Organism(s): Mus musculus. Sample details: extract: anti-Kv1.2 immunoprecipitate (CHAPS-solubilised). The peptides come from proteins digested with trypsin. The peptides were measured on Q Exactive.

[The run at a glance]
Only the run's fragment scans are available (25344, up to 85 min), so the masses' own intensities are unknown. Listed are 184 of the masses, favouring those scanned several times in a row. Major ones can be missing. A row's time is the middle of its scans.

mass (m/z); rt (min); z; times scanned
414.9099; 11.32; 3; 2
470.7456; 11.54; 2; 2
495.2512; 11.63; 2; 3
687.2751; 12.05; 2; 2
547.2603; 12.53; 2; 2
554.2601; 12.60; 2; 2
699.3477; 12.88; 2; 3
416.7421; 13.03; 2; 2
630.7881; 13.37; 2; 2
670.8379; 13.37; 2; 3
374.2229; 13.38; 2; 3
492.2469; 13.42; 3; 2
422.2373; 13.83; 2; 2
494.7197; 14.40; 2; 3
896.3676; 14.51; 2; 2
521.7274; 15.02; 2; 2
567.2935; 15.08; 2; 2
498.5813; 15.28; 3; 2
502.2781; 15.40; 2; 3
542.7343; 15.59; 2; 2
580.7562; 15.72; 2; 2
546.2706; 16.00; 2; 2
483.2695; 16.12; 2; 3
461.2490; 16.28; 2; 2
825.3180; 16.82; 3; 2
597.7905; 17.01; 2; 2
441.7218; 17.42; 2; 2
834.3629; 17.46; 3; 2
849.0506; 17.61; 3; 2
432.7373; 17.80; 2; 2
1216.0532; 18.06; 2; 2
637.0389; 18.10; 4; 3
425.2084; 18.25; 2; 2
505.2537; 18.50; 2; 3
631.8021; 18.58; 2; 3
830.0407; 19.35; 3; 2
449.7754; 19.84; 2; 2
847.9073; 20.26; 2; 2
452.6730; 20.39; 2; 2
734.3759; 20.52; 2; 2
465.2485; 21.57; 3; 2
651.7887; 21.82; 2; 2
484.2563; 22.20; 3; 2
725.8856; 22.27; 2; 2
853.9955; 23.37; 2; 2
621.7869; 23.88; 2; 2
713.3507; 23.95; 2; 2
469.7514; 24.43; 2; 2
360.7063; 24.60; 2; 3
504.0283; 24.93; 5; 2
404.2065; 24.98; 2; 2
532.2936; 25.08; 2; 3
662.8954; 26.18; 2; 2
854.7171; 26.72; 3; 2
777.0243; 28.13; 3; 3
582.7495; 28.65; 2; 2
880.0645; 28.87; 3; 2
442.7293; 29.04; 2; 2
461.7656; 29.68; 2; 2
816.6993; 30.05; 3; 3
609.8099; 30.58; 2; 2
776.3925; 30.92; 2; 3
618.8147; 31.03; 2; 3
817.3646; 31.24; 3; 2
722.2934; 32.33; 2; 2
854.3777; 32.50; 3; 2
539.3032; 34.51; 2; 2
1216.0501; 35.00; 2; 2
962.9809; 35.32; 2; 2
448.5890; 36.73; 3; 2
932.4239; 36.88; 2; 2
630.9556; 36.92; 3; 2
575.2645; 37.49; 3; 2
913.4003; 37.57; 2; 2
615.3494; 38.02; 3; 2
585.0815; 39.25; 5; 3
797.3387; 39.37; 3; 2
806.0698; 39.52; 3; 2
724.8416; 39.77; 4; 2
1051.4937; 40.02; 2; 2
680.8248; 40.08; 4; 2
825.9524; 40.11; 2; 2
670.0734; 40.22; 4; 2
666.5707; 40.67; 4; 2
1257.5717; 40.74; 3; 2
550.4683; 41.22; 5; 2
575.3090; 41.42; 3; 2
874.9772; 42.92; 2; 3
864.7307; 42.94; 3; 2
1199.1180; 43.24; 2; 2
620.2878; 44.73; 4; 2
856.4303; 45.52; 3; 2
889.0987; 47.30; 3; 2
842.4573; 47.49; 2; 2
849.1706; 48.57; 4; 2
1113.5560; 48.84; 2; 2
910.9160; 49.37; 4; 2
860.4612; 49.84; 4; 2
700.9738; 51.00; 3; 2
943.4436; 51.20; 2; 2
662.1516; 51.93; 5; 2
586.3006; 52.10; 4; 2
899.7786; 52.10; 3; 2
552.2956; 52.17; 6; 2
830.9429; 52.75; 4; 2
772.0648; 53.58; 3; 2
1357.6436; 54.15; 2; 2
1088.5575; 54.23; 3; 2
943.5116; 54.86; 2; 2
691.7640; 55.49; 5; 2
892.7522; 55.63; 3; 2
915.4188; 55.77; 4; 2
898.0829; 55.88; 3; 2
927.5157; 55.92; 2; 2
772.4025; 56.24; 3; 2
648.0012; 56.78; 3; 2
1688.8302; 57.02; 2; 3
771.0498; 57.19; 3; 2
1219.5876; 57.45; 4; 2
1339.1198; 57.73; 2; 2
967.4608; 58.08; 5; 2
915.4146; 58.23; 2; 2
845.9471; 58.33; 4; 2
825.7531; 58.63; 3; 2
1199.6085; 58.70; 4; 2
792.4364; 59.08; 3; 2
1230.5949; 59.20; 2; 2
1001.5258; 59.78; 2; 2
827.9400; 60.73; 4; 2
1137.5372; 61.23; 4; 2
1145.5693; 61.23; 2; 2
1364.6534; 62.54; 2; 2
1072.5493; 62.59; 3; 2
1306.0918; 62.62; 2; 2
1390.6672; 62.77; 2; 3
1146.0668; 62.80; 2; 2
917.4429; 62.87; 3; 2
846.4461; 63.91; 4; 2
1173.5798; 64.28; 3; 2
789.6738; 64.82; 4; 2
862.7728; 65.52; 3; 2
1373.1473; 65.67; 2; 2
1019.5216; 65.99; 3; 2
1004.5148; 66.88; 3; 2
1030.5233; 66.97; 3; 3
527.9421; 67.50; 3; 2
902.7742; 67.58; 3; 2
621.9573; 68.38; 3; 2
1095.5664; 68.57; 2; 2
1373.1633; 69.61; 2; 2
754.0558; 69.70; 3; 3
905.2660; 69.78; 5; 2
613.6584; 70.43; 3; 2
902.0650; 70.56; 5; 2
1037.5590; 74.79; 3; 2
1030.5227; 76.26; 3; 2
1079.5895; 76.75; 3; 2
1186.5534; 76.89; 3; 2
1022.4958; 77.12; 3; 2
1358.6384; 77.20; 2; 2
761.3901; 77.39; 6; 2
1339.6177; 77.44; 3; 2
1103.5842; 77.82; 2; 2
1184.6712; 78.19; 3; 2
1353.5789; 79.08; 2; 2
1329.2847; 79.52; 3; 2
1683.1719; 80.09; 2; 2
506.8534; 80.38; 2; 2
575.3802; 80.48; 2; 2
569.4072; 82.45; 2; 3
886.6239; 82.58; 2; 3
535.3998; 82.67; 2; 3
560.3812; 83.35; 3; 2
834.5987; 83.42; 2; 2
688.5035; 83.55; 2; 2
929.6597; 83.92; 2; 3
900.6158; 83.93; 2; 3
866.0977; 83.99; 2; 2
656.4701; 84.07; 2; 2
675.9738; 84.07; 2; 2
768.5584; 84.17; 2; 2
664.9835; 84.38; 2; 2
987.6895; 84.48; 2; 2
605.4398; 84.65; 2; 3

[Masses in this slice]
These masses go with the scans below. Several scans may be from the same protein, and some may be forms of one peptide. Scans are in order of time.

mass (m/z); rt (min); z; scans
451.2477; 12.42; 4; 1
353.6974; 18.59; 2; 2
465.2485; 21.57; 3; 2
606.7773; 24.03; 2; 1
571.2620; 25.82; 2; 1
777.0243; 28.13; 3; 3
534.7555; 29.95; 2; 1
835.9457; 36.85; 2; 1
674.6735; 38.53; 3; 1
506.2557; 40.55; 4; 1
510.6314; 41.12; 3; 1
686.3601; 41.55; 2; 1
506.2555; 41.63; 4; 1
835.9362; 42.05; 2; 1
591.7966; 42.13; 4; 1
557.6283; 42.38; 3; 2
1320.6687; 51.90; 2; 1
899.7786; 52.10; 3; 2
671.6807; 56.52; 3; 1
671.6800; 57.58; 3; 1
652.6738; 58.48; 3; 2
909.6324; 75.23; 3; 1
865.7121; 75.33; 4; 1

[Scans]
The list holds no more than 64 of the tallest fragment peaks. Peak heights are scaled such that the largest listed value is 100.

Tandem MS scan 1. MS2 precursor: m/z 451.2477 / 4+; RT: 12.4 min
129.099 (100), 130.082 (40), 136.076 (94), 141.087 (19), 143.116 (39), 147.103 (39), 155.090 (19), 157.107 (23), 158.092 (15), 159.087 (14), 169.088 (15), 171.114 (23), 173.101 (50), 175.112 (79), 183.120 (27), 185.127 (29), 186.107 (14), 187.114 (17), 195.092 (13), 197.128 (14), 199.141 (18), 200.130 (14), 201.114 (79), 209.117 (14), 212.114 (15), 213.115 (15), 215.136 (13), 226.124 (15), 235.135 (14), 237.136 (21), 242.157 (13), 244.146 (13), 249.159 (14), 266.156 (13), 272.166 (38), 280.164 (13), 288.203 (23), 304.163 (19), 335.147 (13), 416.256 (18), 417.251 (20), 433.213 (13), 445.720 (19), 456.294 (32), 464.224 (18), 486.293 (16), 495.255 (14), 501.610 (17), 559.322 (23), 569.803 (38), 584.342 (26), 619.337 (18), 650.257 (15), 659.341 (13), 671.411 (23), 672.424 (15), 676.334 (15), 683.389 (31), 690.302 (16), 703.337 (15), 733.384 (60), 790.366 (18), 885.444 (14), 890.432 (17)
Identified fragments: y1-H2O 157.107; y1-NH3 158.092; y2 288.203; y3 416.256; y12+++ 501.610; y9++ 569.803; y10++ 619.337; y5 659.341; y11++ 683.389; y7 885.444
Call: AEVHKVPRPENEQLR
Match probability: 0.90
Protein: Protein LSM14 homolog A (Lsm14a, Q8K2F8)

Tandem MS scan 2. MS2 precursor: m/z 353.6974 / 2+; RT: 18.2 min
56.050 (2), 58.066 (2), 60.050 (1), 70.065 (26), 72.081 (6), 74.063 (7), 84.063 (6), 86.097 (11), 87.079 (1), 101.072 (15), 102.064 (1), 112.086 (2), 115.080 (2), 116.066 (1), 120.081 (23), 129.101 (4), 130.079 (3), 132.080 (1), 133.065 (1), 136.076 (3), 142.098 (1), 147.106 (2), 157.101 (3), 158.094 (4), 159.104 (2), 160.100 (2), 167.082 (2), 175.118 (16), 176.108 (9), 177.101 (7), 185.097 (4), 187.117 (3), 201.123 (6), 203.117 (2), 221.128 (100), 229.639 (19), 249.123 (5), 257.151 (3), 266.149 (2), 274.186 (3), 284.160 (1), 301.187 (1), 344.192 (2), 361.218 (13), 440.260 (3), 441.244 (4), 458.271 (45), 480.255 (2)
Identified fragments: none
Call: no reliable match

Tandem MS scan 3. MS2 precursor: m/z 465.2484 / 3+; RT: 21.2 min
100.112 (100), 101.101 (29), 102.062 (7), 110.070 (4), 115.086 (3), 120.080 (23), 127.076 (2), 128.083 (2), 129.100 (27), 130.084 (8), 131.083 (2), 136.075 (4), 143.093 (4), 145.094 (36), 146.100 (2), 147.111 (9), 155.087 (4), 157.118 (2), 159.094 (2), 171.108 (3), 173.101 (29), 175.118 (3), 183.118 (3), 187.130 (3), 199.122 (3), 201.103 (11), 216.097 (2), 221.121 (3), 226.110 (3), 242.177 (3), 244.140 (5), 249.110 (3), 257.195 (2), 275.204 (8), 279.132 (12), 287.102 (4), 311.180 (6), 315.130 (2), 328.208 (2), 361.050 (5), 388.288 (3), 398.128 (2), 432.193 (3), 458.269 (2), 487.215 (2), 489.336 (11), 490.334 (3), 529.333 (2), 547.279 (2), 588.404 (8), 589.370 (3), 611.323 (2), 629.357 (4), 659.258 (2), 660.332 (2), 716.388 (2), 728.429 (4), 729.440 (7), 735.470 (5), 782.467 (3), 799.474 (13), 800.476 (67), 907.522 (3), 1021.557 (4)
Identified fragments: immonium F 120.080; y1-H2O 129.100; y1-NH3 130.084; a2 145.094; y1 147.111; y2-H2O 257.195; y2 275.204; y3 388.288; b5 487.215; y4 489.336; y5 588.404; y10++ 611.323; b6 659.258; y6 735.470; y7 907.522; y8 1021.557
Call: TAAEND(cam)FVTLKK
Match probability: 0.75
Close rivals: anything else, 0.25
Protein: Keratin, type II cytoskeletal 2 epidermal (KRT2, P35908, Homo sapiens) (or a close relative), a common contaminant, if the peptide is right

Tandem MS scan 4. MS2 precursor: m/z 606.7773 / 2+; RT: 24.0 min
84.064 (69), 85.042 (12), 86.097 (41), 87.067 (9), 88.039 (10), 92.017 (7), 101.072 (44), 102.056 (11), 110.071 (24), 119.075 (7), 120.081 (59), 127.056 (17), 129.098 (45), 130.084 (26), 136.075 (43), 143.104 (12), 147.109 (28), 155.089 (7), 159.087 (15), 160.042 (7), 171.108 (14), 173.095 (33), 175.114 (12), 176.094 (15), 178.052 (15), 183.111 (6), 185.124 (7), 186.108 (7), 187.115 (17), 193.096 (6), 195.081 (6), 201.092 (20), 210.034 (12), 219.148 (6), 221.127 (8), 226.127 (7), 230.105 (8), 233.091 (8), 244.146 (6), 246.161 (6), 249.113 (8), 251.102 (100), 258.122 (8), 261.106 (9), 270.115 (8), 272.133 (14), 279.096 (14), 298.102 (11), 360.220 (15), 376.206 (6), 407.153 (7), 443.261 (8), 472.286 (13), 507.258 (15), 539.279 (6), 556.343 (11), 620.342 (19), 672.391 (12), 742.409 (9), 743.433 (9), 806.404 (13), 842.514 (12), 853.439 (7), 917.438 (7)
Identified fragments: immonium L/I 86.097; a1 88.039; y1-NH3 130.084; immonium Y 136.075; a2 251.102; b2 279.096; y3 360.220; b3 407.153; y4-CH4SO 443.261; y4 507.258; y5-CH4SO 556.343; y5 620.342; y6-CH4SO 742.409; y6 806.404; y7-NH3 917.438
Call: DYQE(cam)LM(ox)NVK
Match probability: 0.75
Close rivals: anything else, 0.25
Protein: Keratin, type II cytoskeletal 2 epidermal (KRT2, P35908, Homo sapiens) (or a close relative), a common contaminant, if the peptide is right

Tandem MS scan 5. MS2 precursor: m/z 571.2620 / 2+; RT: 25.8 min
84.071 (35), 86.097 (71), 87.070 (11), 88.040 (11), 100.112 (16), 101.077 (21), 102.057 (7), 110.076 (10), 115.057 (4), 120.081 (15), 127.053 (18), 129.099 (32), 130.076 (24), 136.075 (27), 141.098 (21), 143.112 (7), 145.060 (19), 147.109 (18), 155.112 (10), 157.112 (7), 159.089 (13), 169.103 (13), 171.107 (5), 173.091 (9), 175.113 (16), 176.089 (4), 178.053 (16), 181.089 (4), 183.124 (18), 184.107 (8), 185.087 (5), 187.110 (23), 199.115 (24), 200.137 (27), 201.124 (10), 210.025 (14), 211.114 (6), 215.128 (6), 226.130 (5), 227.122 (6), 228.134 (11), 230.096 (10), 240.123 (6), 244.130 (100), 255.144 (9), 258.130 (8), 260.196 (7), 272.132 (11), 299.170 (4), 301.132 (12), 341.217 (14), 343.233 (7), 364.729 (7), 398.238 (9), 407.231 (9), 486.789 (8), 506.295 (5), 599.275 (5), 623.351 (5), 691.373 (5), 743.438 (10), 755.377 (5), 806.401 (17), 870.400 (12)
Identified fragments: immonium L/I 86.097; immonium D 88.040; immonium Y 136.075; a1 145.060; a2 244.130; y2 260.196; y3-CH4SO 343.233; y3 407.231; y4-CH4SO 506.295; y6-CH4SO 691.373; y6 755.377; y7-CH4SO 806.401; y7 870.400
Call: (cam)-DVDNAYM(ox)IK
Match probability: 0.25
Close rivals: D(cam)VDNAYM(ox)IK, 0.15; anything else, 0.60
The fragments leave the site open.
Protein: Keratin, type II cytoskeletal 2 epidermal (KRT2, P35908, Homo sapiens) (or a close relative), a common contaminant, if the peptide is right

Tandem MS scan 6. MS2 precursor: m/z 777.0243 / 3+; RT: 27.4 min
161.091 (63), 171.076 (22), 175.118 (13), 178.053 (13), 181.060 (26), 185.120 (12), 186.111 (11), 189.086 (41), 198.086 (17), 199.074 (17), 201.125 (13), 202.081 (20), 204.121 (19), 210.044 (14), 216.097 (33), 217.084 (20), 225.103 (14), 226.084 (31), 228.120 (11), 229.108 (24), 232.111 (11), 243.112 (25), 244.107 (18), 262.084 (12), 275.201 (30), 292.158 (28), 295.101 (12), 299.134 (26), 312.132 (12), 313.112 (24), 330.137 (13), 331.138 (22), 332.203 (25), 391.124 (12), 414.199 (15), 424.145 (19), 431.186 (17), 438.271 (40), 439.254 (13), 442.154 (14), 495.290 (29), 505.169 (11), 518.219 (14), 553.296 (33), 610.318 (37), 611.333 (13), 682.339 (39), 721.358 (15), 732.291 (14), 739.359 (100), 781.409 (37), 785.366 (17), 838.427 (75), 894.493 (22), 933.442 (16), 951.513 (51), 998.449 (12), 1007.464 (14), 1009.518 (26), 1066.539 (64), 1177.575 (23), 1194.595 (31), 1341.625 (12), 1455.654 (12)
Identified fragments: a2 161.091; b2-H2O 171.076; b2 189.086; SQ-H2O internal 198.086; NS internal 202.081; SQ internal 216.097; NM(ox) internal 262.084; b3-H2O 299.134; SQN internal 330.137; M(ox)QD internal 391.124; b4 431.186; y3 438.271; NM(ox)QD internal 505.169; b5 518.219; y4 553.296; y5 739.359; y12++ 785.366; y6 838.427; y7 951.513; y16-NH3++ 998.449; y8 1066.539; y9-NH3 1177.575; y9 1194.595; y10 1341.625
Call: TSQNSELNNM(ox)QDLVE(cam)DYKK
Match probability: 0.35
Close rivals: TSQNSELNNM(ox)QDLVED(cam)YKK, 0.30; TSQNSELNNM(ox)QD(cam)LVEDYKK, 0.05; anything else, 0.30
The fragments leave the site open.
Protein: Keratin, type II cytoskeletal 2 epidermal (KRT2, P35908, Homo sapiens) (or a close relative), a common contaminant, if the peptide is right

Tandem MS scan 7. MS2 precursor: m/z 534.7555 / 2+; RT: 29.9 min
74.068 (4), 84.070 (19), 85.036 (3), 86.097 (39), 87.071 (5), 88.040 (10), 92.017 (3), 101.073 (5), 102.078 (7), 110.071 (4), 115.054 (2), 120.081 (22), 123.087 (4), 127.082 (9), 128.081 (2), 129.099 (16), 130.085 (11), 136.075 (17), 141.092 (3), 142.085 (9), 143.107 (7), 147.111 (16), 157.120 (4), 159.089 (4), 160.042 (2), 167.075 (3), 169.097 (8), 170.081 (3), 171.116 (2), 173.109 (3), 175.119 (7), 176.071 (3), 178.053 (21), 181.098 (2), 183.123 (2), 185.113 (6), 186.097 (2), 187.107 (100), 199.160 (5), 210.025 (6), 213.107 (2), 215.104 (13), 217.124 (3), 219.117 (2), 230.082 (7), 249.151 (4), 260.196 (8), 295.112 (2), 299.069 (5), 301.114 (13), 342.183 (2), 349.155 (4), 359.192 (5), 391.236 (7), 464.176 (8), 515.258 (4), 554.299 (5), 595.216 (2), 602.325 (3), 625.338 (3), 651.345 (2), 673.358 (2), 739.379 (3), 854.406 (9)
Identified fragments: immonium L/I 86.097; a1 88.040; y1-NH3 130.085; immonium Y 136.075; y1 147.111; a2 187.107; b2 215.104; y2 260.196; YM internal 295.112; DNA internal 301.114; y3 391.236; DNAY internal 464.176; y4 554.299; y5 625.338; y6 739.379; y7 854.406
Call: DVDNAYMIK
Match probability: 0.99
Protein: Keratin, type II cytoskeletal 2 epidermal (KRT2, P35908, Homo sapiens) (or a close relative), a common contaminant

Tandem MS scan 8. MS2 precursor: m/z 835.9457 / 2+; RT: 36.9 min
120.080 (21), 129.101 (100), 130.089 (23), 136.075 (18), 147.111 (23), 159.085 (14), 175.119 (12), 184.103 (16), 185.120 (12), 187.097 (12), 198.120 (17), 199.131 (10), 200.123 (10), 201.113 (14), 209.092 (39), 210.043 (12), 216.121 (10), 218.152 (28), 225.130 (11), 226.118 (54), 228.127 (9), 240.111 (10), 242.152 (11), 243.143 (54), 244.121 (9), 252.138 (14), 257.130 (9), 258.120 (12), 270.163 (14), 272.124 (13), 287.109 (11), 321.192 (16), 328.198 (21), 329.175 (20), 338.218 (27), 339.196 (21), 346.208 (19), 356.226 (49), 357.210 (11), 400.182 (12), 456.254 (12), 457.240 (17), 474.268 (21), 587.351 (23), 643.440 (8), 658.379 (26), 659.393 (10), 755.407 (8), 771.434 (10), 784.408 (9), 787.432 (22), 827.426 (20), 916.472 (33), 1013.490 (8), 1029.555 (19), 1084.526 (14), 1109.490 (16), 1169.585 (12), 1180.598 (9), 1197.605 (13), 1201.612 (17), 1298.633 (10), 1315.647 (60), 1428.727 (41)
Identified fragments: y1-H2O 129.101; y1-NH3 130.089; y1 147.111; y2 218.152; b2-H2O 225.130; b2-NH3 226.118; LQ internal 242.152; b2 243.143; y3-H2O 328.198; b3-H2O 338.218; b3-NH3 339.196; y3 346.208; b3 356.226; LND(cam) internal 400.182; y4-H2O 456.254; y4-NH3 457.240; y4 474.268; y5 587.351; y6 658.379; b6 755.407; y7 787.432; p-NH3++ 827.426; y8 916.472; b8 1013.490; y9 1029.555; b9 1084.526; b10-NH3 1180.598; b10 1197.605; y10 1201.612; y11-NH3 1298.633; y11 1315.647; y12 1428.727
Call: NKLND(cam)LEEALQQAK
Match probability: 0.90
Protein: Keratin, type II cytoskeletal 2 epidermal (KRT2, P35908, Homo sapiens) (or a close relative), a common contaminant

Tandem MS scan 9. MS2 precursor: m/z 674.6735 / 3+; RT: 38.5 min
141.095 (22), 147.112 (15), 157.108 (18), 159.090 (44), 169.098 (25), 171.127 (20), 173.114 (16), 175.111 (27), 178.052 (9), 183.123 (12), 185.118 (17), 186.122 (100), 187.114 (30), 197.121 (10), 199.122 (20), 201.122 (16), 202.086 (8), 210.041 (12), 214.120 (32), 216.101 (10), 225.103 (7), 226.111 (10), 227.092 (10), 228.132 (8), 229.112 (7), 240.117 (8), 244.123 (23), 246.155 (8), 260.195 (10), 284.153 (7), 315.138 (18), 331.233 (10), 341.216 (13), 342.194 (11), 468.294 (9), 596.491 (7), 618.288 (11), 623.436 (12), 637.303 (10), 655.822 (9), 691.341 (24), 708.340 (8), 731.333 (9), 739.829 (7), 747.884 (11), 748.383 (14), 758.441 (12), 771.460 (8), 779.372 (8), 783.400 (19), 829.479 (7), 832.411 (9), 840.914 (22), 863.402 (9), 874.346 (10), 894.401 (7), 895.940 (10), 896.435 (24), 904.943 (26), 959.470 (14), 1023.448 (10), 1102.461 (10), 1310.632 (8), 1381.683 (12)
Identified fragments: y1 147.112; a2 186.122; b2 214.120; y2 260.195; y3 331.233; y4 468.294; y11++ 655.822; y12++ 691.341; y13++ 747.884; y13++ 13C 748.383; y14++ 783.400; y15++ 840.914; y16-H2O++ 895.940; y16-NH3++ 896.435; y16++ 904.943; y11 1310.632; y12 1381.683
Call: NVQDAIAD(cam)AEQRGEHALK
Match probability: 0.25
Close rivals: NVQDAIADAEQRGE(cam)HALK, 0.25; NVQDAIADAE(cam)QRGEHALK, 0.25; anything else, 0.25
The fragments leave the site open.
Protein: Keratin, type II cytoskeletal 2 epidermal (KRT2, P35908, Homo sapiens) (or a close relative), a common contaminant, if the peptide is right

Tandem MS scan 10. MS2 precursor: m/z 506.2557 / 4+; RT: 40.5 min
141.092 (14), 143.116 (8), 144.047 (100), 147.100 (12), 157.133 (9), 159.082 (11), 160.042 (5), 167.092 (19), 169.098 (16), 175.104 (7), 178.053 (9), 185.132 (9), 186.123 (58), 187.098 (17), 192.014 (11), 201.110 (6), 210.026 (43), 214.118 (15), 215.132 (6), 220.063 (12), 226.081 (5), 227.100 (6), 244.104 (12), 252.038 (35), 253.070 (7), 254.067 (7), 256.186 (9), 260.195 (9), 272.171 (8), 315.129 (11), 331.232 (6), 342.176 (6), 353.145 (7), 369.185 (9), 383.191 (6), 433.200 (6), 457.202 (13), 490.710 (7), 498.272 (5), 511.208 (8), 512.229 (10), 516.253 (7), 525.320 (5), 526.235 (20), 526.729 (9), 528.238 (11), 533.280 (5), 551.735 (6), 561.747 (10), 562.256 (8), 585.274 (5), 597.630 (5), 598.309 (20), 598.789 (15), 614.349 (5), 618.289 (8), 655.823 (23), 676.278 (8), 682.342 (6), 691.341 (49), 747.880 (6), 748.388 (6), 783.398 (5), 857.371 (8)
Identified fragments: a2 186.123; b2 214.118; y2 260.195; QDA internal 315.129; y3 331.232; b3 342.176; b4 457.202; y8++ 498.272; b5-NH3 511.208; b5 528.238; y10++ 598.309; y11++ 655.823; y12-H2O++ 682.342; y12++ 691.341; y13++ 747.880; y13++ 13C 748.388; y14++ 783.398
Call: NVQDAIADAEQRGEH(cam)ALK
Match probability: 0.50
Close rivals: NVQDAIADAEQRGE(cam)HALK, 0.20; anything else, 0.30
The fragments leave the site open.
Protein: Keratin, type II cytoskeletal 2 epidermal (KRT2, P35908, Homo sapiens) (or a close relative), a common contaminant, if the peptide is right

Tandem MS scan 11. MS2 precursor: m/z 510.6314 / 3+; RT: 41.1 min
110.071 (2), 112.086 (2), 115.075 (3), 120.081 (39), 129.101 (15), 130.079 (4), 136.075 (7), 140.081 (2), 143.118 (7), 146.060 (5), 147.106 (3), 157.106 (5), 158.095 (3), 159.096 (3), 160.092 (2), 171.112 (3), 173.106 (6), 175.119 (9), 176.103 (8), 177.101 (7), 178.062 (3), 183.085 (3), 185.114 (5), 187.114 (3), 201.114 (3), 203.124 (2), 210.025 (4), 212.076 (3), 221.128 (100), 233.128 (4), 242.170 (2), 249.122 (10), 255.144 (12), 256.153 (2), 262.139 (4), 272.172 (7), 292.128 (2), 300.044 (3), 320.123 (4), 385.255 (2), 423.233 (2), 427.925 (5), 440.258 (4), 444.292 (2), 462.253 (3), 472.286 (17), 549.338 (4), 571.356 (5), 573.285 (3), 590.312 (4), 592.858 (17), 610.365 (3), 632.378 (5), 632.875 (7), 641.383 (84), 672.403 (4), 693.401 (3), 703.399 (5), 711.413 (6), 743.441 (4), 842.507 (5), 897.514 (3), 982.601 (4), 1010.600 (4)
Identified fragments: none
Call: not identified

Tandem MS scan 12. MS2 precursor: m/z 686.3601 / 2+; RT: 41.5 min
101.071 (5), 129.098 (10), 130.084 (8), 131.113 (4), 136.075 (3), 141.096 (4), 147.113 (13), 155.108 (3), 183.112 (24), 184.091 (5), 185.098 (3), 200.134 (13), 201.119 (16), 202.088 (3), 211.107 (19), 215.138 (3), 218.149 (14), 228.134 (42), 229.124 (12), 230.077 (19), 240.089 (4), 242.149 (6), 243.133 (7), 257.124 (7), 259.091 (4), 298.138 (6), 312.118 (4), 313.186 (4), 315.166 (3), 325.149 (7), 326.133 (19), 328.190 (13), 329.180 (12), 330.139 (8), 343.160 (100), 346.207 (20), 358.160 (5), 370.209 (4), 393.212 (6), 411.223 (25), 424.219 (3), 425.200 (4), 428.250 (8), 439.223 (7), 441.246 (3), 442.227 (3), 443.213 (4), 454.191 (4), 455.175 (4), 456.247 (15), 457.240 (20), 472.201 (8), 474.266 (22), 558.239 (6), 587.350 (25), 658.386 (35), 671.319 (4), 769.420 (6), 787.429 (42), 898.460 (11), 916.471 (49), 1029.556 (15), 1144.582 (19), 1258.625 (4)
Against scan 8, this peptide measures about 299.17 Da lighter. The peaks in common include that scan's y2, y3, y4, y5, y6, y7, y8 and y9. Moved by the same mass: that scan's b6 to 456.247 (b4 here).
Identified fragments: immonium Q 101.071; y1-NH3 130.084; y1 147.113; b2-NH3 211.107; LE-CO internal 215.138; y2 218.149; b2 228.134; ND internal 230.077; LQ internal 242.149; LE internal 243.133; QQ internal 257.124; EE internal 259.091; ALQ internal 313.186; a3 315.166; b3-H2O 325.149; b3-NH3 326.133; y3-NH3 329.180; b3 343.160; y3 346.207; DLE internal 358.160; LQQ internal 370.209; a4 428.250; ALQQ internal 441.246; EALQ internal 442.227; LEEA internal 443.213; b4 456.247; y4-NH3 457.240; NDLE internal 472.201; y4 474.266; y5 587.350; y6 658.386; y7-H2O 769.420; y7 787.429; y8 916.471; y9 1029.556; y10 1144.582; y11 1258.625
Call: LNDLEEALQQAK
Match probability: 0.99
Protein: Keratin, type II cytoskeletal 2 epidermal (KRT2, P35908, Homo sapiens) (or a close relative), a common contaminant

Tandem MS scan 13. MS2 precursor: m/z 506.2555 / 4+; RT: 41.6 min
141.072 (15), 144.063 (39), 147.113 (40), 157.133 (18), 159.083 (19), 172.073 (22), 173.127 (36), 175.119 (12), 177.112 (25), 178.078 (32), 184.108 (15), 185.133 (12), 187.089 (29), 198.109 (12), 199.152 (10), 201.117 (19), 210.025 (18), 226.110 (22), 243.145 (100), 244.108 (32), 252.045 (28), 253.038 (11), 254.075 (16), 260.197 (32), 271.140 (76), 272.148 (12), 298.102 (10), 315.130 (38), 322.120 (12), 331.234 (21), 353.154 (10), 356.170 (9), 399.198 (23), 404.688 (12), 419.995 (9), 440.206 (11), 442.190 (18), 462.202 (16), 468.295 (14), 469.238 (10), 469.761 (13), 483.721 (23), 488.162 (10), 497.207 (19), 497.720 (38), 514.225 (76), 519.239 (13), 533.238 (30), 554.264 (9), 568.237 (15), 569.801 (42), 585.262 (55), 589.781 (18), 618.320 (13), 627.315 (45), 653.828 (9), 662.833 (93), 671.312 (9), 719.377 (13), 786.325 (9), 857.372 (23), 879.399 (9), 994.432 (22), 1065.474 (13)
Identified fragments: y1 147.113; b1 172.073; a2 243.145; y2 260.197; b2 271.140; QDA internal 315.130; y3 331.234; b3 399.198; y4 468.295; y8++ 469.761; b4 514.225; b5-NH3 568.237; y10++ 569.801; b5 585.262; y11++ 627.315; y12-H2O++ 653.828; y12++ 662.833; y13++ 719.377
Call: (cam)-NVQDAIADAEQRGEHALK
Match probability: 0.85
Close rivals: anything else, 0.15
Protein: Keratin, type II cytoskeletal 2 epidermal (KRT2, P35908, Homo sapiens) (or a close relative), a common contaminant

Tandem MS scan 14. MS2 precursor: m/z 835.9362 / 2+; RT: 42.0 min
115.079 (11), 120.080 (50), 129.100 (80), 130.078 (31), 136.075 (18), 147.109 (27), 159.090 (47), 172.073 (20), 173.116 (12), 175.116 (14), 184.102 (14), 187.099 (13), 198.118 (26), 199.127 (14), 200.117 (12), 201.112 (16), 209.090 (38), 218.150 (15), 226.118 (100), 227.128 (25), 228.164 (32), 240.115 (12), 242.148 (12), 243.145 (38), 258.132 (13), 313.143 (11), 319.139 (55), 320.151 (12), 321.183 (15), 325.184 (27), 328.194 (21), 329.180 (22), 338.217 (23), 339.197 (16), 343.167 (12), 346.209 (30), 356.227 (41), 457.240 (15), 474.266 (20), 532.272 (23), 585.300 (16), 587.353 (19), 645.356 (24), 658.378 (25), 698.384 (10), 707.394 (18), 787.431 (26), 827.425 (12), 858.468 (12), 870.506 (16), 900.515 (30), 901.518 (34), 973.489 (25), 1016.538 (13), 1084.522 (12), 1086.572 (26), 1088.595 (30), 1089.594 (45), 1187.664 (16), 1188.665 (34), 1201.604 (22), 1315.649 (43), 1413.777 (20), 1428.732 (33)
The same precursor as scan 8, but 5 min later. A modification may sit on another residue here, which would move the fragments between the two sites. The peaks in common include scan 8's y2, y3, y4, y5, y7, y10, y11 and y12.
Identified fragments: y2 218.150; b2-NH3 226.118; b2 243.145; y3-NH3 329.180; b3-H2O 338.217; y3 346.209; b3 356.227; y4-NH3 457.240; y4 474.266; b5 585.300; y5 587.353; b6 698.384; y7 787.431; p-NH3++ 827.425; y8 973.489; b9 1084.522; y9 1086.572; y10 1201.604; y11 1315.649; y12 1428.732
Call: NKLNDLE(cam)EALQQAK
Match probability: 0.50
Close rivals: NKLNDLEE(cam)ALQQAK, 0.25; anything else, 0.25
The fragments leave the site open.
Protein: Keratin, type II cytoskeletal 2 epidermal (KRT2, P35908, Homo sapiens) (or a close relative), a common contaminant, if the peptide is right

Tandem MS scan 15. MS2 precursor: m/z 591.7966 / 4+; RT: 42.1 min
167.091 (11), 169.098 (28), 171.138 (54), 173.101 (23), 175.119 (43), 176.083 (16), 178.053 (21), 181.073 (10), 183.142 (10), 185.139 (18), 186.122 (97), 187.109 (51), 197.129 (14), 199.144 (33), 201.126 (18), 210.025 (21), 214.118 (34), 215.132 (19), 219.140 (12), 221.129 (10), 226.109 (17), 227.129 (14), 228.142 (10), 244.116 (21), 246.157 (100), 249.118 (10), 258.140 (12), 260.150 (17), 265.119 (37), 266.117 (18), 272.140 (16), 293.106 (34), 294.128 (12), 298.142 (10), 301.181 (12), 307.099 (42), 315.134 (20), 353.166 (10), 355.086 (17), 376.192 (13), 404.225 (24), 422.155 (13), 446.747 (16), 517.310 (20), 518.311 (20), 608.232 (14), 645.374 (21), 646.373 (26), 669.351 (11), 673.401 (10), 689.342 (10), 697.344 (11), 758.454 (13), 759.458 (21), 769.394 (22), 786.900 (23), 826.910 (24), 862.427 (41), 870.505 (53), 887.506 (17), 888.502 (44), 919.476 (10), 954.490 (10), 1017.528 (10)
Identified fragments: y1 175.119; a2 186.122; b2 214.118; y2 246.157; y11++ 669.351; y6 673.401; y13++ 769.394; y14++ 826.910; y15++ 862.427; y17++ 954.490
Call: NVQDAIADAEQRGE(cam)HALKDAR
Match probability: 0.15
Close rivals: NVQDAIADAEQRGEH(cam)ALKDAR, 0.15; anything else, 0.70
The fragments leave the site open.
Protein: Keratin, type II cytoskeletal 2 epidermal (KRT2, P35908, Homo sapiens) (or a close relative), a common contaminant, if the peptide is right

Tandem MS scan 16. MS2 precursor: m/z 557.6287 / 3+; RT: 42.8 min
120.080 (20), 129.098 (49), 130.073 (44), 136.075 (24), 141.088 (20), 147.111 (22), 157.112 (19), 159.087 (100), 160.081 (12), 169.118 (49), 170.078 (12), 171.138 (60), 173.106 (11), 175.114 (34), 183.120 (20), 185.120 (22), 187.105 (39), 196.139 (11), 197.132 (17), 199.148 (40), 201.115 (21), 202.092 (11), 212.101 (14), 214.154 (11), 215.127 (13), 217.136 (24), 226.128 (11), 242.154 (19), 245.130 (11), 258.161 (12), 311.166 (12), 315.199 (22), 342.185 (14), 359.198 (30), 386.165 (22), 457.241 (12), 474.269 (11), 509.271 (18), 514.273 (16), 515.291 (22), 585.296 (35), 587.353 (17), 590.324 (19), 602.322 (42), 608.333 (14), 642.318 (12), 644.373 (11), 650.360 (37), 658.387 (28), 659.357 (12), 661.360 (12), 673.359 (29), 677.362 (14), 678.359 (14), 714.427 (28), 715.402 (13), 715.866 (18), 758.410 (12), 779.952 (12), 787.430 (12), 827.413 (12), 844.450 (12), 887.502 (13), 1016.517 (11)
Identified fragments: y1 147.111; y4-NH3 457.241; y4 474.269; b5 585.296; y5 587.353; y6 658.387; b7 827.413; y7 844.450
Call: NKLNDLEE(cam)ALQQAK
Match probability: 0.25
Close rivals: (cam)-NKLNDLEEALQQAK, 0.05; anything else, 0.70
The fragments leave the site open.
Protein: Keratin, type II cytoskeletal 2 epidermal (KRT2, P35908, Homo sapiens) (or a close relative), a common contaminant, if the peptide is right

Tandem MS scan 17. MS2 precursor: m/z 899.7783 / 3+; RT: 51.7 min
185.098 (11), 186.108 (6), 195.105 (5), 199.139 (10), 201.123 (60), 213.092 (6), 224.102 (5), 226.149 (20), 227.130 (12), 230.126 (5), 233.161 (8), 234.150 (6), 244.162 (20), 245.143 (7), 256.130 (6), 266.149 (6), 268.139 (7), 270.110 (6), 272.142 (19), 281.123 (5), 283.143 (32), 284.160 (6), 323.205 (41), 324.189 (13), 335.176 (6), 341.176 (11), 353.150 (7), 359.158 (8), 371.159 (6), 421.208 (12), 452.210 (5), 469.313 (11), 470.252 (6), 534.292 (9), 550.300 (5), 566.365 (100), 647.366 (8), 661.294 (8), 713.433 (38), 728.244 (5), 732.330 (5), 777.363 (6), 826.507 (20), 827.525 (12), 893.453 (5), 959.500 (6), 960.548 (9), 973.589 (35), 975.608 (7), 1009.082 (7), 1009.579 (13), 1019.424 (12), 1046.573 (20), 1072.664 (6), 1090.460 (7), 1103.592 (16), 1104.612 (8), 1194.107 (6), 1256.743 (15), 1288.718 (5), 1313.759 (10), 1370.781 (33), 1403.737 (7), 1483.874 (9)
Identified fragments: a2 283.143; y8 893.453; y17++ 959.500; y10 1103.592; y22++ 1194.107; y12 1288.718; y13 1403.737
Call: YFPDGTVTWQVDGKPLTTGIE(cam)TSK
Match probability: 0.35
Close rivals: anything else, 0.65

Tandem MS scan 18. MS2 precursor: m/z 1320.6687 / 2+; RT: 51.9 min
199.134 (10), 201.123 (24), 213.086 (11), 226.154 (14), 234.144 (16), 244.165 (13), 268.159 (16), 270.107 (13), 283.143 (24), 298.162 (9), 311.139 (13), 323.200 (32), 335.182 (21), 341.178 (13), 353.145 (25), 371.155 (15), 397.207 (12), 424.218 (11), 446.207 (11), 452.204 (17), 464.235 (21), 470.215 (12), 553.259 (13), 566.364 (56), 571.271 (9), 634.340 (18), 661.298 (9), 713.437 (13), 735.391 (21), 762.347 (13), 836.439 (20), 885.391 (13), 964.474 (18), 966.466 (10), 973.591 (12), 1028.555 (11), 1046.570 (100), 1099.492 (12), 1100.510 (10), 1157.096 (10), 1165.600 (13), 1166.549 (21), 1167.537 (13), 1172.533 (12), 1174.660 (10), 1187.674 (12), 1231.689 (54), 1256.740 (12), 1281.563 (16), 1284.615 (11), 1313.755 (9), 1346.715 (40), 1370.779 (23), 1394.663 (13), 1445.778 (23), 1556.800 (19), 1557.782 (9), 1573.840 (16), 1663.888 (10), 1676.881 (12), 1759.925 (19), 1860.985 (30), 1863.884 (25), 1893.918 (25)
Identified fragments: TV internal 201.123; PD internal 213.086; KP internal 226.154; y2 234.144; PDG internal 270.107; a2 283.143; b2 311.139; PDGT internal 371.155; y4 464.235; PDGTVT internal 571.271; y6 634.340; y7 735.391; b7-H2O 762.347; y8 836.439; y10-H2O 1028.555; y10 1046.570; y22-NH3++ 1157.096; y22++ 1165.600; y11 1174.660; y12 1231.689; y13 1346.715; y14 1445.778; y15-NH3 1556.800; y15 1573.840; y16 1759.925; y17 1860.985
Call: YFPDGTVTWQVDGKPLTTGIETSK
Match probability: 0.99

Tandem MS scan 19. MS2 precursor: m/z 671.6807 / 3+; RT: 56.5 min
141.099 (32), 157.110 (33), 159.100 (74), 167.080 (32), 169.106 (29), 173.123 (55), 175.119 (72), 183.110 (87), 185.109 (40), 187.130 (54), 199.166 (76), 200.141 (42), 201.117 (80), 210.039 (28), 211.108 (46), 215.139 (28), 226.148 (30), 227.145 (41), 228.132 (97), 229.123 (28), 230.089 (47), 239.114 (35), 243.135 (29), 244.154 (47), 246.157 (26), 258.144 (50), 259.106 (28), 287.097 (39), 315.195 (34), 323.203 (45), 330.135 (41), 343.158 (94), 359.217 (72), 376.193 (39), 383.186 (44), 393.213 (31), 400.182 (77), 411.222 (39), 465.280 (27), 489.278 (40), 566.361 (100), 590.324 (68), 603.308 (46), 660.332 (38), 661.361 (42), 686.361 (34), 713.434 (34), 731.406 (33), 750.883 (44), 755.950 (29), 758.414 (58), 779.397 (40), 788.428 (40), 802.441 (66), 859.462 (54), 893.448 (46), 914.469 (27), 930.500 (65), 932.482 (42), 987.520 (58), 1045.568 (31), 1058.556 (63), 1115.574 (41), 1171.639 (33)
Identified fragments: y1 175.119; a2 200.141; b2-NH3 211.108; b2 228.132; y4-NH3++ 229.123; y2 246.157; y7-NH3++ 393.213; b3 400.182; y5 603.308; y12++ 686.361; y6 731.406; y13++ 750.883; y7 802.441; y15++ 893.448; y8 930.500; y9 1058.556; y10 1171.639
Call: LND(cam)LEEALQQAKEDLAR
Match probability: 0.50
Close rivals: LNDLE(cam)EALQQAKEDLAR, 0.20; anything else, 0.30
The fragments leave the site open.
Protein: Keratin, type II cytoskeletal 2 epidermal (KRT2, P35908, Homo sapiens) (or a close relative), a common contaminant, if the peptide is right

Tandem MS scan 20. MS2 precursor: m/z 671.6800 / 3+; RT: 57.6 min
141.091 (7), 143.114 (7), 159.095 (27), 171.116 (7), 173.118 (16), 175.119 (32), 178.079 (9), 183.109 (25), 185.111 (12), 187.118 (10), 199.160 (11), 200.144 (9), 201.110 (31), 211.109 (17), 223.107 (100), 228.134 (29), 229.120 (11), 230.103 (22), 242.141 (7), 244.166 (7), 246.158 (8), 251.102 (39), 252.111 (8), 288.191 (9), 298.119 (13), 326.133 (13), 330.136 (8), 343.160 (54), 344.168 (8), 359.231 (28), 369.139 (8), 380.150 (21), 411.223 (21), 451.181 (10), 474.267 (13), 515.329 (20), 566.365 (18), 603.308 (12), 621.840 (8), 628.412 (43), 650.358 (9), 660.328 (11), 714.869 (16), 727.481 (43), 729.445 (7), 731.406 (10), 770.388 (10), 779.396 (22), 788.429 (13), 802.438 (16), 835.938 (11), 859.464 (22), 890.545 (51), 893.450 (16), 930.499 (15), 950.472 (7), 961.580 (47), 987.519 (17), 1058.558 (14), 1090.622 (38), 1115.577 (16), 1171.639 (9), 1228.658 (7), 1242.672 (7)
Identified fragments: y1 175.119; b2-NH3 211.109; b2 228.134; y4-NH3++ 229.120; y2 246.158; b3-NH3 326.133; b3 343.160; y4 474.267; y5 603.308; y11++ 621.840; y12++ 714.869; y6 731.406; b13++ 770.388; y13++ 779.396; y7 802.438; y14++ 835.938; y15++ 893.450; y8 930.499; y16++ 950.472; y9 1058.558; y10 1171.639; y11 1242.672
Call: LNDLEE(cam)ALQQAKEDLAR
Match probability: 0.60
Close rivals: LNDLE(cam)EALQQAKEDLAR, 0.10; anything else, 0.30
The fragments leave the site open.
Protein: Keratin, type II cytoskeletal 2 epidermal (KRT2, P35908, Homo sapiens) (or a close relative), a common contaminant, if the peptide is right

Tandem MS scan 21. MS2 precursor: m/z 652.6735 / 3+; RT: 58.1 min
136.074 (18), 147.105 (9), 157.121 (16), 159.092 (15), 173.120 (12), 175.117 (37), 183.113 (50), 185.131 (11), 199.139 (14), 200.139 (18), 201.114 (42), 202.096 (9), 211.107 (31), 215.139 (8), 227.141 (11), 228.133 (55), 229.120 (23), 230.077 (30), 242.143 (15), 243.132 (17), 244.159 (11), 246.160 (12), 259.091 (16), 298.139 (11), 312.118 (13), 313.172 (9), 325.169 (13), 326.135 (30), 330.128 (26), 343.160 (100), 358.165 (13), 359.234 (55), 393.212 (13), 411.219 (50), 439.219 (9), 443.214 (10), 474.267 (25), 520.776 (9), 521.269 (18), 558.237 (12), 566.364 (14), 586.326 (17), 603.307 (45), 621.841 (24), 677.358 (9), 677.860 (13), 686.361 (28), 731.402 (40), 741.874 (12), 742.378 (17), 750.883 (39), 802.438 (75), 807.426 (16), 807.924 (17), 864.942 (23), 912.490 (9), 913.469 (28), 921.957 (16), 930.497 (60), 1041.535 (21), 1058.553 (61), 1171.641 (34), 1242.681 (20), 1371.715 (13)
Relative to scan 12, this peptide measures about 584.29 Da heavier. The peaks in common include that scan's b2 and b3. Moved by the same mass: that scan's y1 to 731.402 (y6 here), y2 to 802.438 (y7 here), y3 to 930.497 (y8 here), y4 to 1058.553 (y9 here), y5 to 1171.641 (y10 here).
Identified fragments: y1 175.117; a2 200.139; b2-NH3 211.107; LE-CO internal 215.139; b2 228.133; y4-NH3++ 229.120; ND internal 230.077; LE internal 243.132; EE internal 259.091; EEA-H2O internal 312.118; b3-NH3 326.135; EEA internal 330.128; b3 343.160; y3 359.234; y7-NH3++ 393.212; b4-NH3 439.219; LEEA internal 443.214; y4 474.267; y9-H2O++ 520.776; y9-NH3++ 521.269; y10++ 586.326; y5 603.307; y11++ 621.841; b12++ 677.358; b12++ 13C 677.860; y12++ 686.361; y6 731.402; b13++ 741.874; y13-NH3++ 742.378; y13++ 750.883; y7 802.438; y14++ 807.426; y14++ 13C 807.924; y15++ 864.942; y8-H2O 912.490; y8-NH3 913.469; y16++ 921.957; y8 930.497; y9-NH3 1041.535; y9 1058.553; y10 1171.641; y11 1242.681; y12 1371.715
Call: LNDLEEALQQAKEDLAR
Match probability: 0.99
Protein: Keratin, type II cytoskeletal 2 epidermal (KRT2, P35908, Homo sapiens) (or a close relative), a common contaminant

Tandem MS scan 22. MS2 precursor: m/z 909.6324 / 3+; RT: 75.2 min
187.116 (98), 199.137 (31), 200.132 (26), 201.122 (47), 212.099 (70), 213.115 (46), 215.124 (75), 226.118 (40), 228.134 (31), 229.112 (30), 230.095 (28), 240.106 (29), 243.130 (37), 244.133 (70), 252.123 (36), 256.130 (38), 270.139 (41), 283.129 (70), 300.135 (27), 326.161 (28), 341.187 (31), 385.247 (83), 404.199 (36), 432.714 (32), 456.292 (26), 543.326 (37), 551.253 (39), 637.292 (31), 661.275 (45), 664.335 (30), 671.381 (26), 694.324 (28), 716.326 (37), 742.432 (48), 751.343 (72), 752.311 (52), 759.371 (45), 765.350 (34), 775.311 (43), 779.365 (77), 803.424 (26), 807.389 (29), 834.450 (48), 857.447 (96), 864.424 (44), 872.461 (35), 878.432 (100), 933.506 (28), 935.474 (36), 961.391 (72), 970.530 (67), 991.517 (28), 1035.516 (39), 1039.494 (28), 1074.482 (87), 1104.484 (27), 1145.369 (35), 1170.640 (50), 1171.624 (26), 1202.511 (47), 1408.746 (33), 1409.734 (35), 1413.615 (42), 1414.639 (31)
Identified fragments: none
Call: unknown
Several fragments fit a peptide of similar m/z: VAGTWYSLAM(ox)AASDISLLDAQSAPLR [z=3] - b3 228.134; y4 456.292; y5 543.326; y6 671.381; y8 857.447; y9 970.530; y11 1170.640

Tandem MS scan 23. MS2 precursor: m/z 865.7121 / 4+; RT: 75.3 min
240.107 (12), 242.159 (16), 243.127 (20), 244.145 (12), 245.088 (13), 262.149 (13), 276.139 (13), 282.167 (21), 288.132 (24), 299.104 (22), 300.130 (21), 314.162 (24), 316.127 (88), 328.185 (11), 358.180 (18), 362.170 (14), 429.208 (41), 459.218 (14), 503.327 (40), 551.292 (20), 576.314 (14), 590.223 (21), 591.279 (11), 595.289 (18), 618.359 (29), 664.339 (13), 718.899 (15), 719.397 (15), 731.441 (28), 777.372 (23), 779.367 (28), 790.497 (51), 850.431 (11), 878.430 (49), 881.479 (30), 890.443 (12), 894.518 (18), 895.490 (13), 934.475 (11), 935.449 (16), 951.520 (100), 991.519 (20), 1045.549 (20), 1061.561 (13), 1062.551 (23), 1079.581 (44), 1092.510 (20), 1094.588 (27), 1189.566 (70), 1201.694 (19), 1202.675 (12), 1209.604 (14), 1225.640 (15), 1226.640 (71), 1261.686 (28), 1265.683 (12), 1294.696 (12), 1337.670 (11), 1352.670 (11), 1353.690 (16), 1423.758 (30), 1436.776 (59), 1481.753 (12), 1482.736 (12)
Identified fragments: a2 288.132; b2 316.127; b3 429.208; y4 503.327; y5 618.359; y12++ 718.899; y12++ 13C 719.397; y6 731.441; y7 894.518; y8-NH3 934.475; y8 951.520; y9-H2O 1061.561; y9-NH3 1062.551; y9 1079.581; y10-NH3 1209.604; y10 1226.640; y22++ 1265.683; y12 1436.776
Call: WELLQQMNVGTRPINLEPIFQGYIDSLKR isolated at M+1
Match probability: 0.70
Close rivals: WELLQ(deam)QMNVGTRPINLEPIFQGYIDSLKR, 0.05; WELLQQ(deam)MNVGTRPINLEPIFQGYIDSLKR, 0.05; anything else, 0.20
Protein: Keratin, type II cytoskeletal 2 epidermal (KRT2, P35908, Homo sapiens) (or a close relative), a common contaminant

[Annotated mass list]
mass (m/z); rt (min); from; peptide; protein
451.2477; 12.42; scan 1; AEVHKVPRPENEQLR; Lsm14a
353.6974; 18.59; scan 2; unassigned; -
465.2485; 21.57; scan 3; TAAEND(cam)FVTLKK (uncertain); KRT2 of Homo sapiens (or a close relative), a contaminant, if the peptide is right
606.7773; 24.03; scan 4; DYQE(cam)LM(ox)NVK (uncertain); KRT2 of Homo sapiens (or a close relative), a contaminant, if the peptide is right
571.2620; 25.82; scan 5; (cam)-DVDNAYM(ox)IK (only a guess); KRT2 of Homo sapiens (or a close relative), a contaminant, if the peptide is right
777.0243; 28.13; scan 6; TSQNSELNNM(ox)QDLVE(cam)DYKK (only a guess); KRT2 of Homo sapiens (or a close relative), a contaminant, if the peptide is right
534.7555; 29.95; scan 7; DVDNAYMIK; KRT2 of Homo sapiens (or a close relative), a contaminant
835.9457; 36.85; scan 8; NKLND(cam)LEEALQQAK; KRT2 of Homo sapiens (or a close relative), a contaminant
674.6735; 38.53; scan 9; NVQDAIAD(cam)AEQRGEHALK (only a guess); KRT2 of Homo sapiens (or a close relative), a contaminant, if the peptide is right
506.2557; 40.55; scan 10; NVQDAIADAEQRGEH(cam)ALK (uncertain); KRT2 of Homo sapiens (or a close relative), a contaminant, if the peptide is right
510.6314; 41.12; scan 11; unassigned; -
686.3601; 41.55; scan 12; LNDLEEALQQAK; KRT2 of Homo sapiens (or a close relative), a contaminant
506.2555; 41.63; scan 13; (cam)-NVQDAIADAEQRGEHALK; KRT2 of Homo sapiens (or a close relative), a contaminant
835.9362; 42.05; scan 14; NKLNDLE(cam)EALQQAK (uncertain); KRT2 of Homo sapiens (or a close relative), a contaminant, if the peptide is right
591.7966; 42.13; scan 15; NVQDAIADAEQRGE(cam)HALKDAR (only a guess); KRT2 of Homo sapiens (or a close relative), a contaminant, if the peptide is right
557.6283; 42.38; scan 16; NKLNDLEE(cam)ALQQAK (only a guess); KRT2 of Homo sapiens (or a close relative), a contaminant, if the peptide is right
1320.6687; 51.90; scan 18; YFPDGTVTWQVDGKPLTTGIETSK; -
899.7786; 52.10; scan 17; YFPDGTVTWQVDGKPLTTGIE(cam)TSK (only a guess); -
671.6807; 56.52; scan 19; LND(cam)LEEALQQAKEDLAR (uncertain); KRT2 of Homo sapiens (or a close relative), a contaminant, if the peptide is right
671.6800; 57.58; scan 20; LNDLEE(cam)ALQQAKEDLAR (uncertain); KRT2 of Homo sapiens (or a close relative), a contaminant, if the peptide is right
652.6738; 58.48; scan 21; LNDLEEALQQAKEDLAR; KRT2 of Homo sapiens (or a close relative), a contaminant
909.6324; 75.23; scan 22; unassigned; -
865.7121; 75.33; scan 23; WELLQQMNVGTRPINLEPIFQGYIDSLKR isolated at M+1 (modification uncertain); KRT2 of Homo sapiens (or a close relative), a contaminant

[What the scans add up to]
- Scans 7, 8, 12, 13, 21 and 23: 6 peptides of Keratin, type II cytoskeletal 2 epidermal (KRT2, P35908, Homo sapiens), a common contaminant. These scans cover residues 210-238, 288-296, 419-436 and 440-458 of its 639 residues. Scans 3, 4, 5, 6, 9, 10, 14, 15, 16, 19 and 20 may belong here too.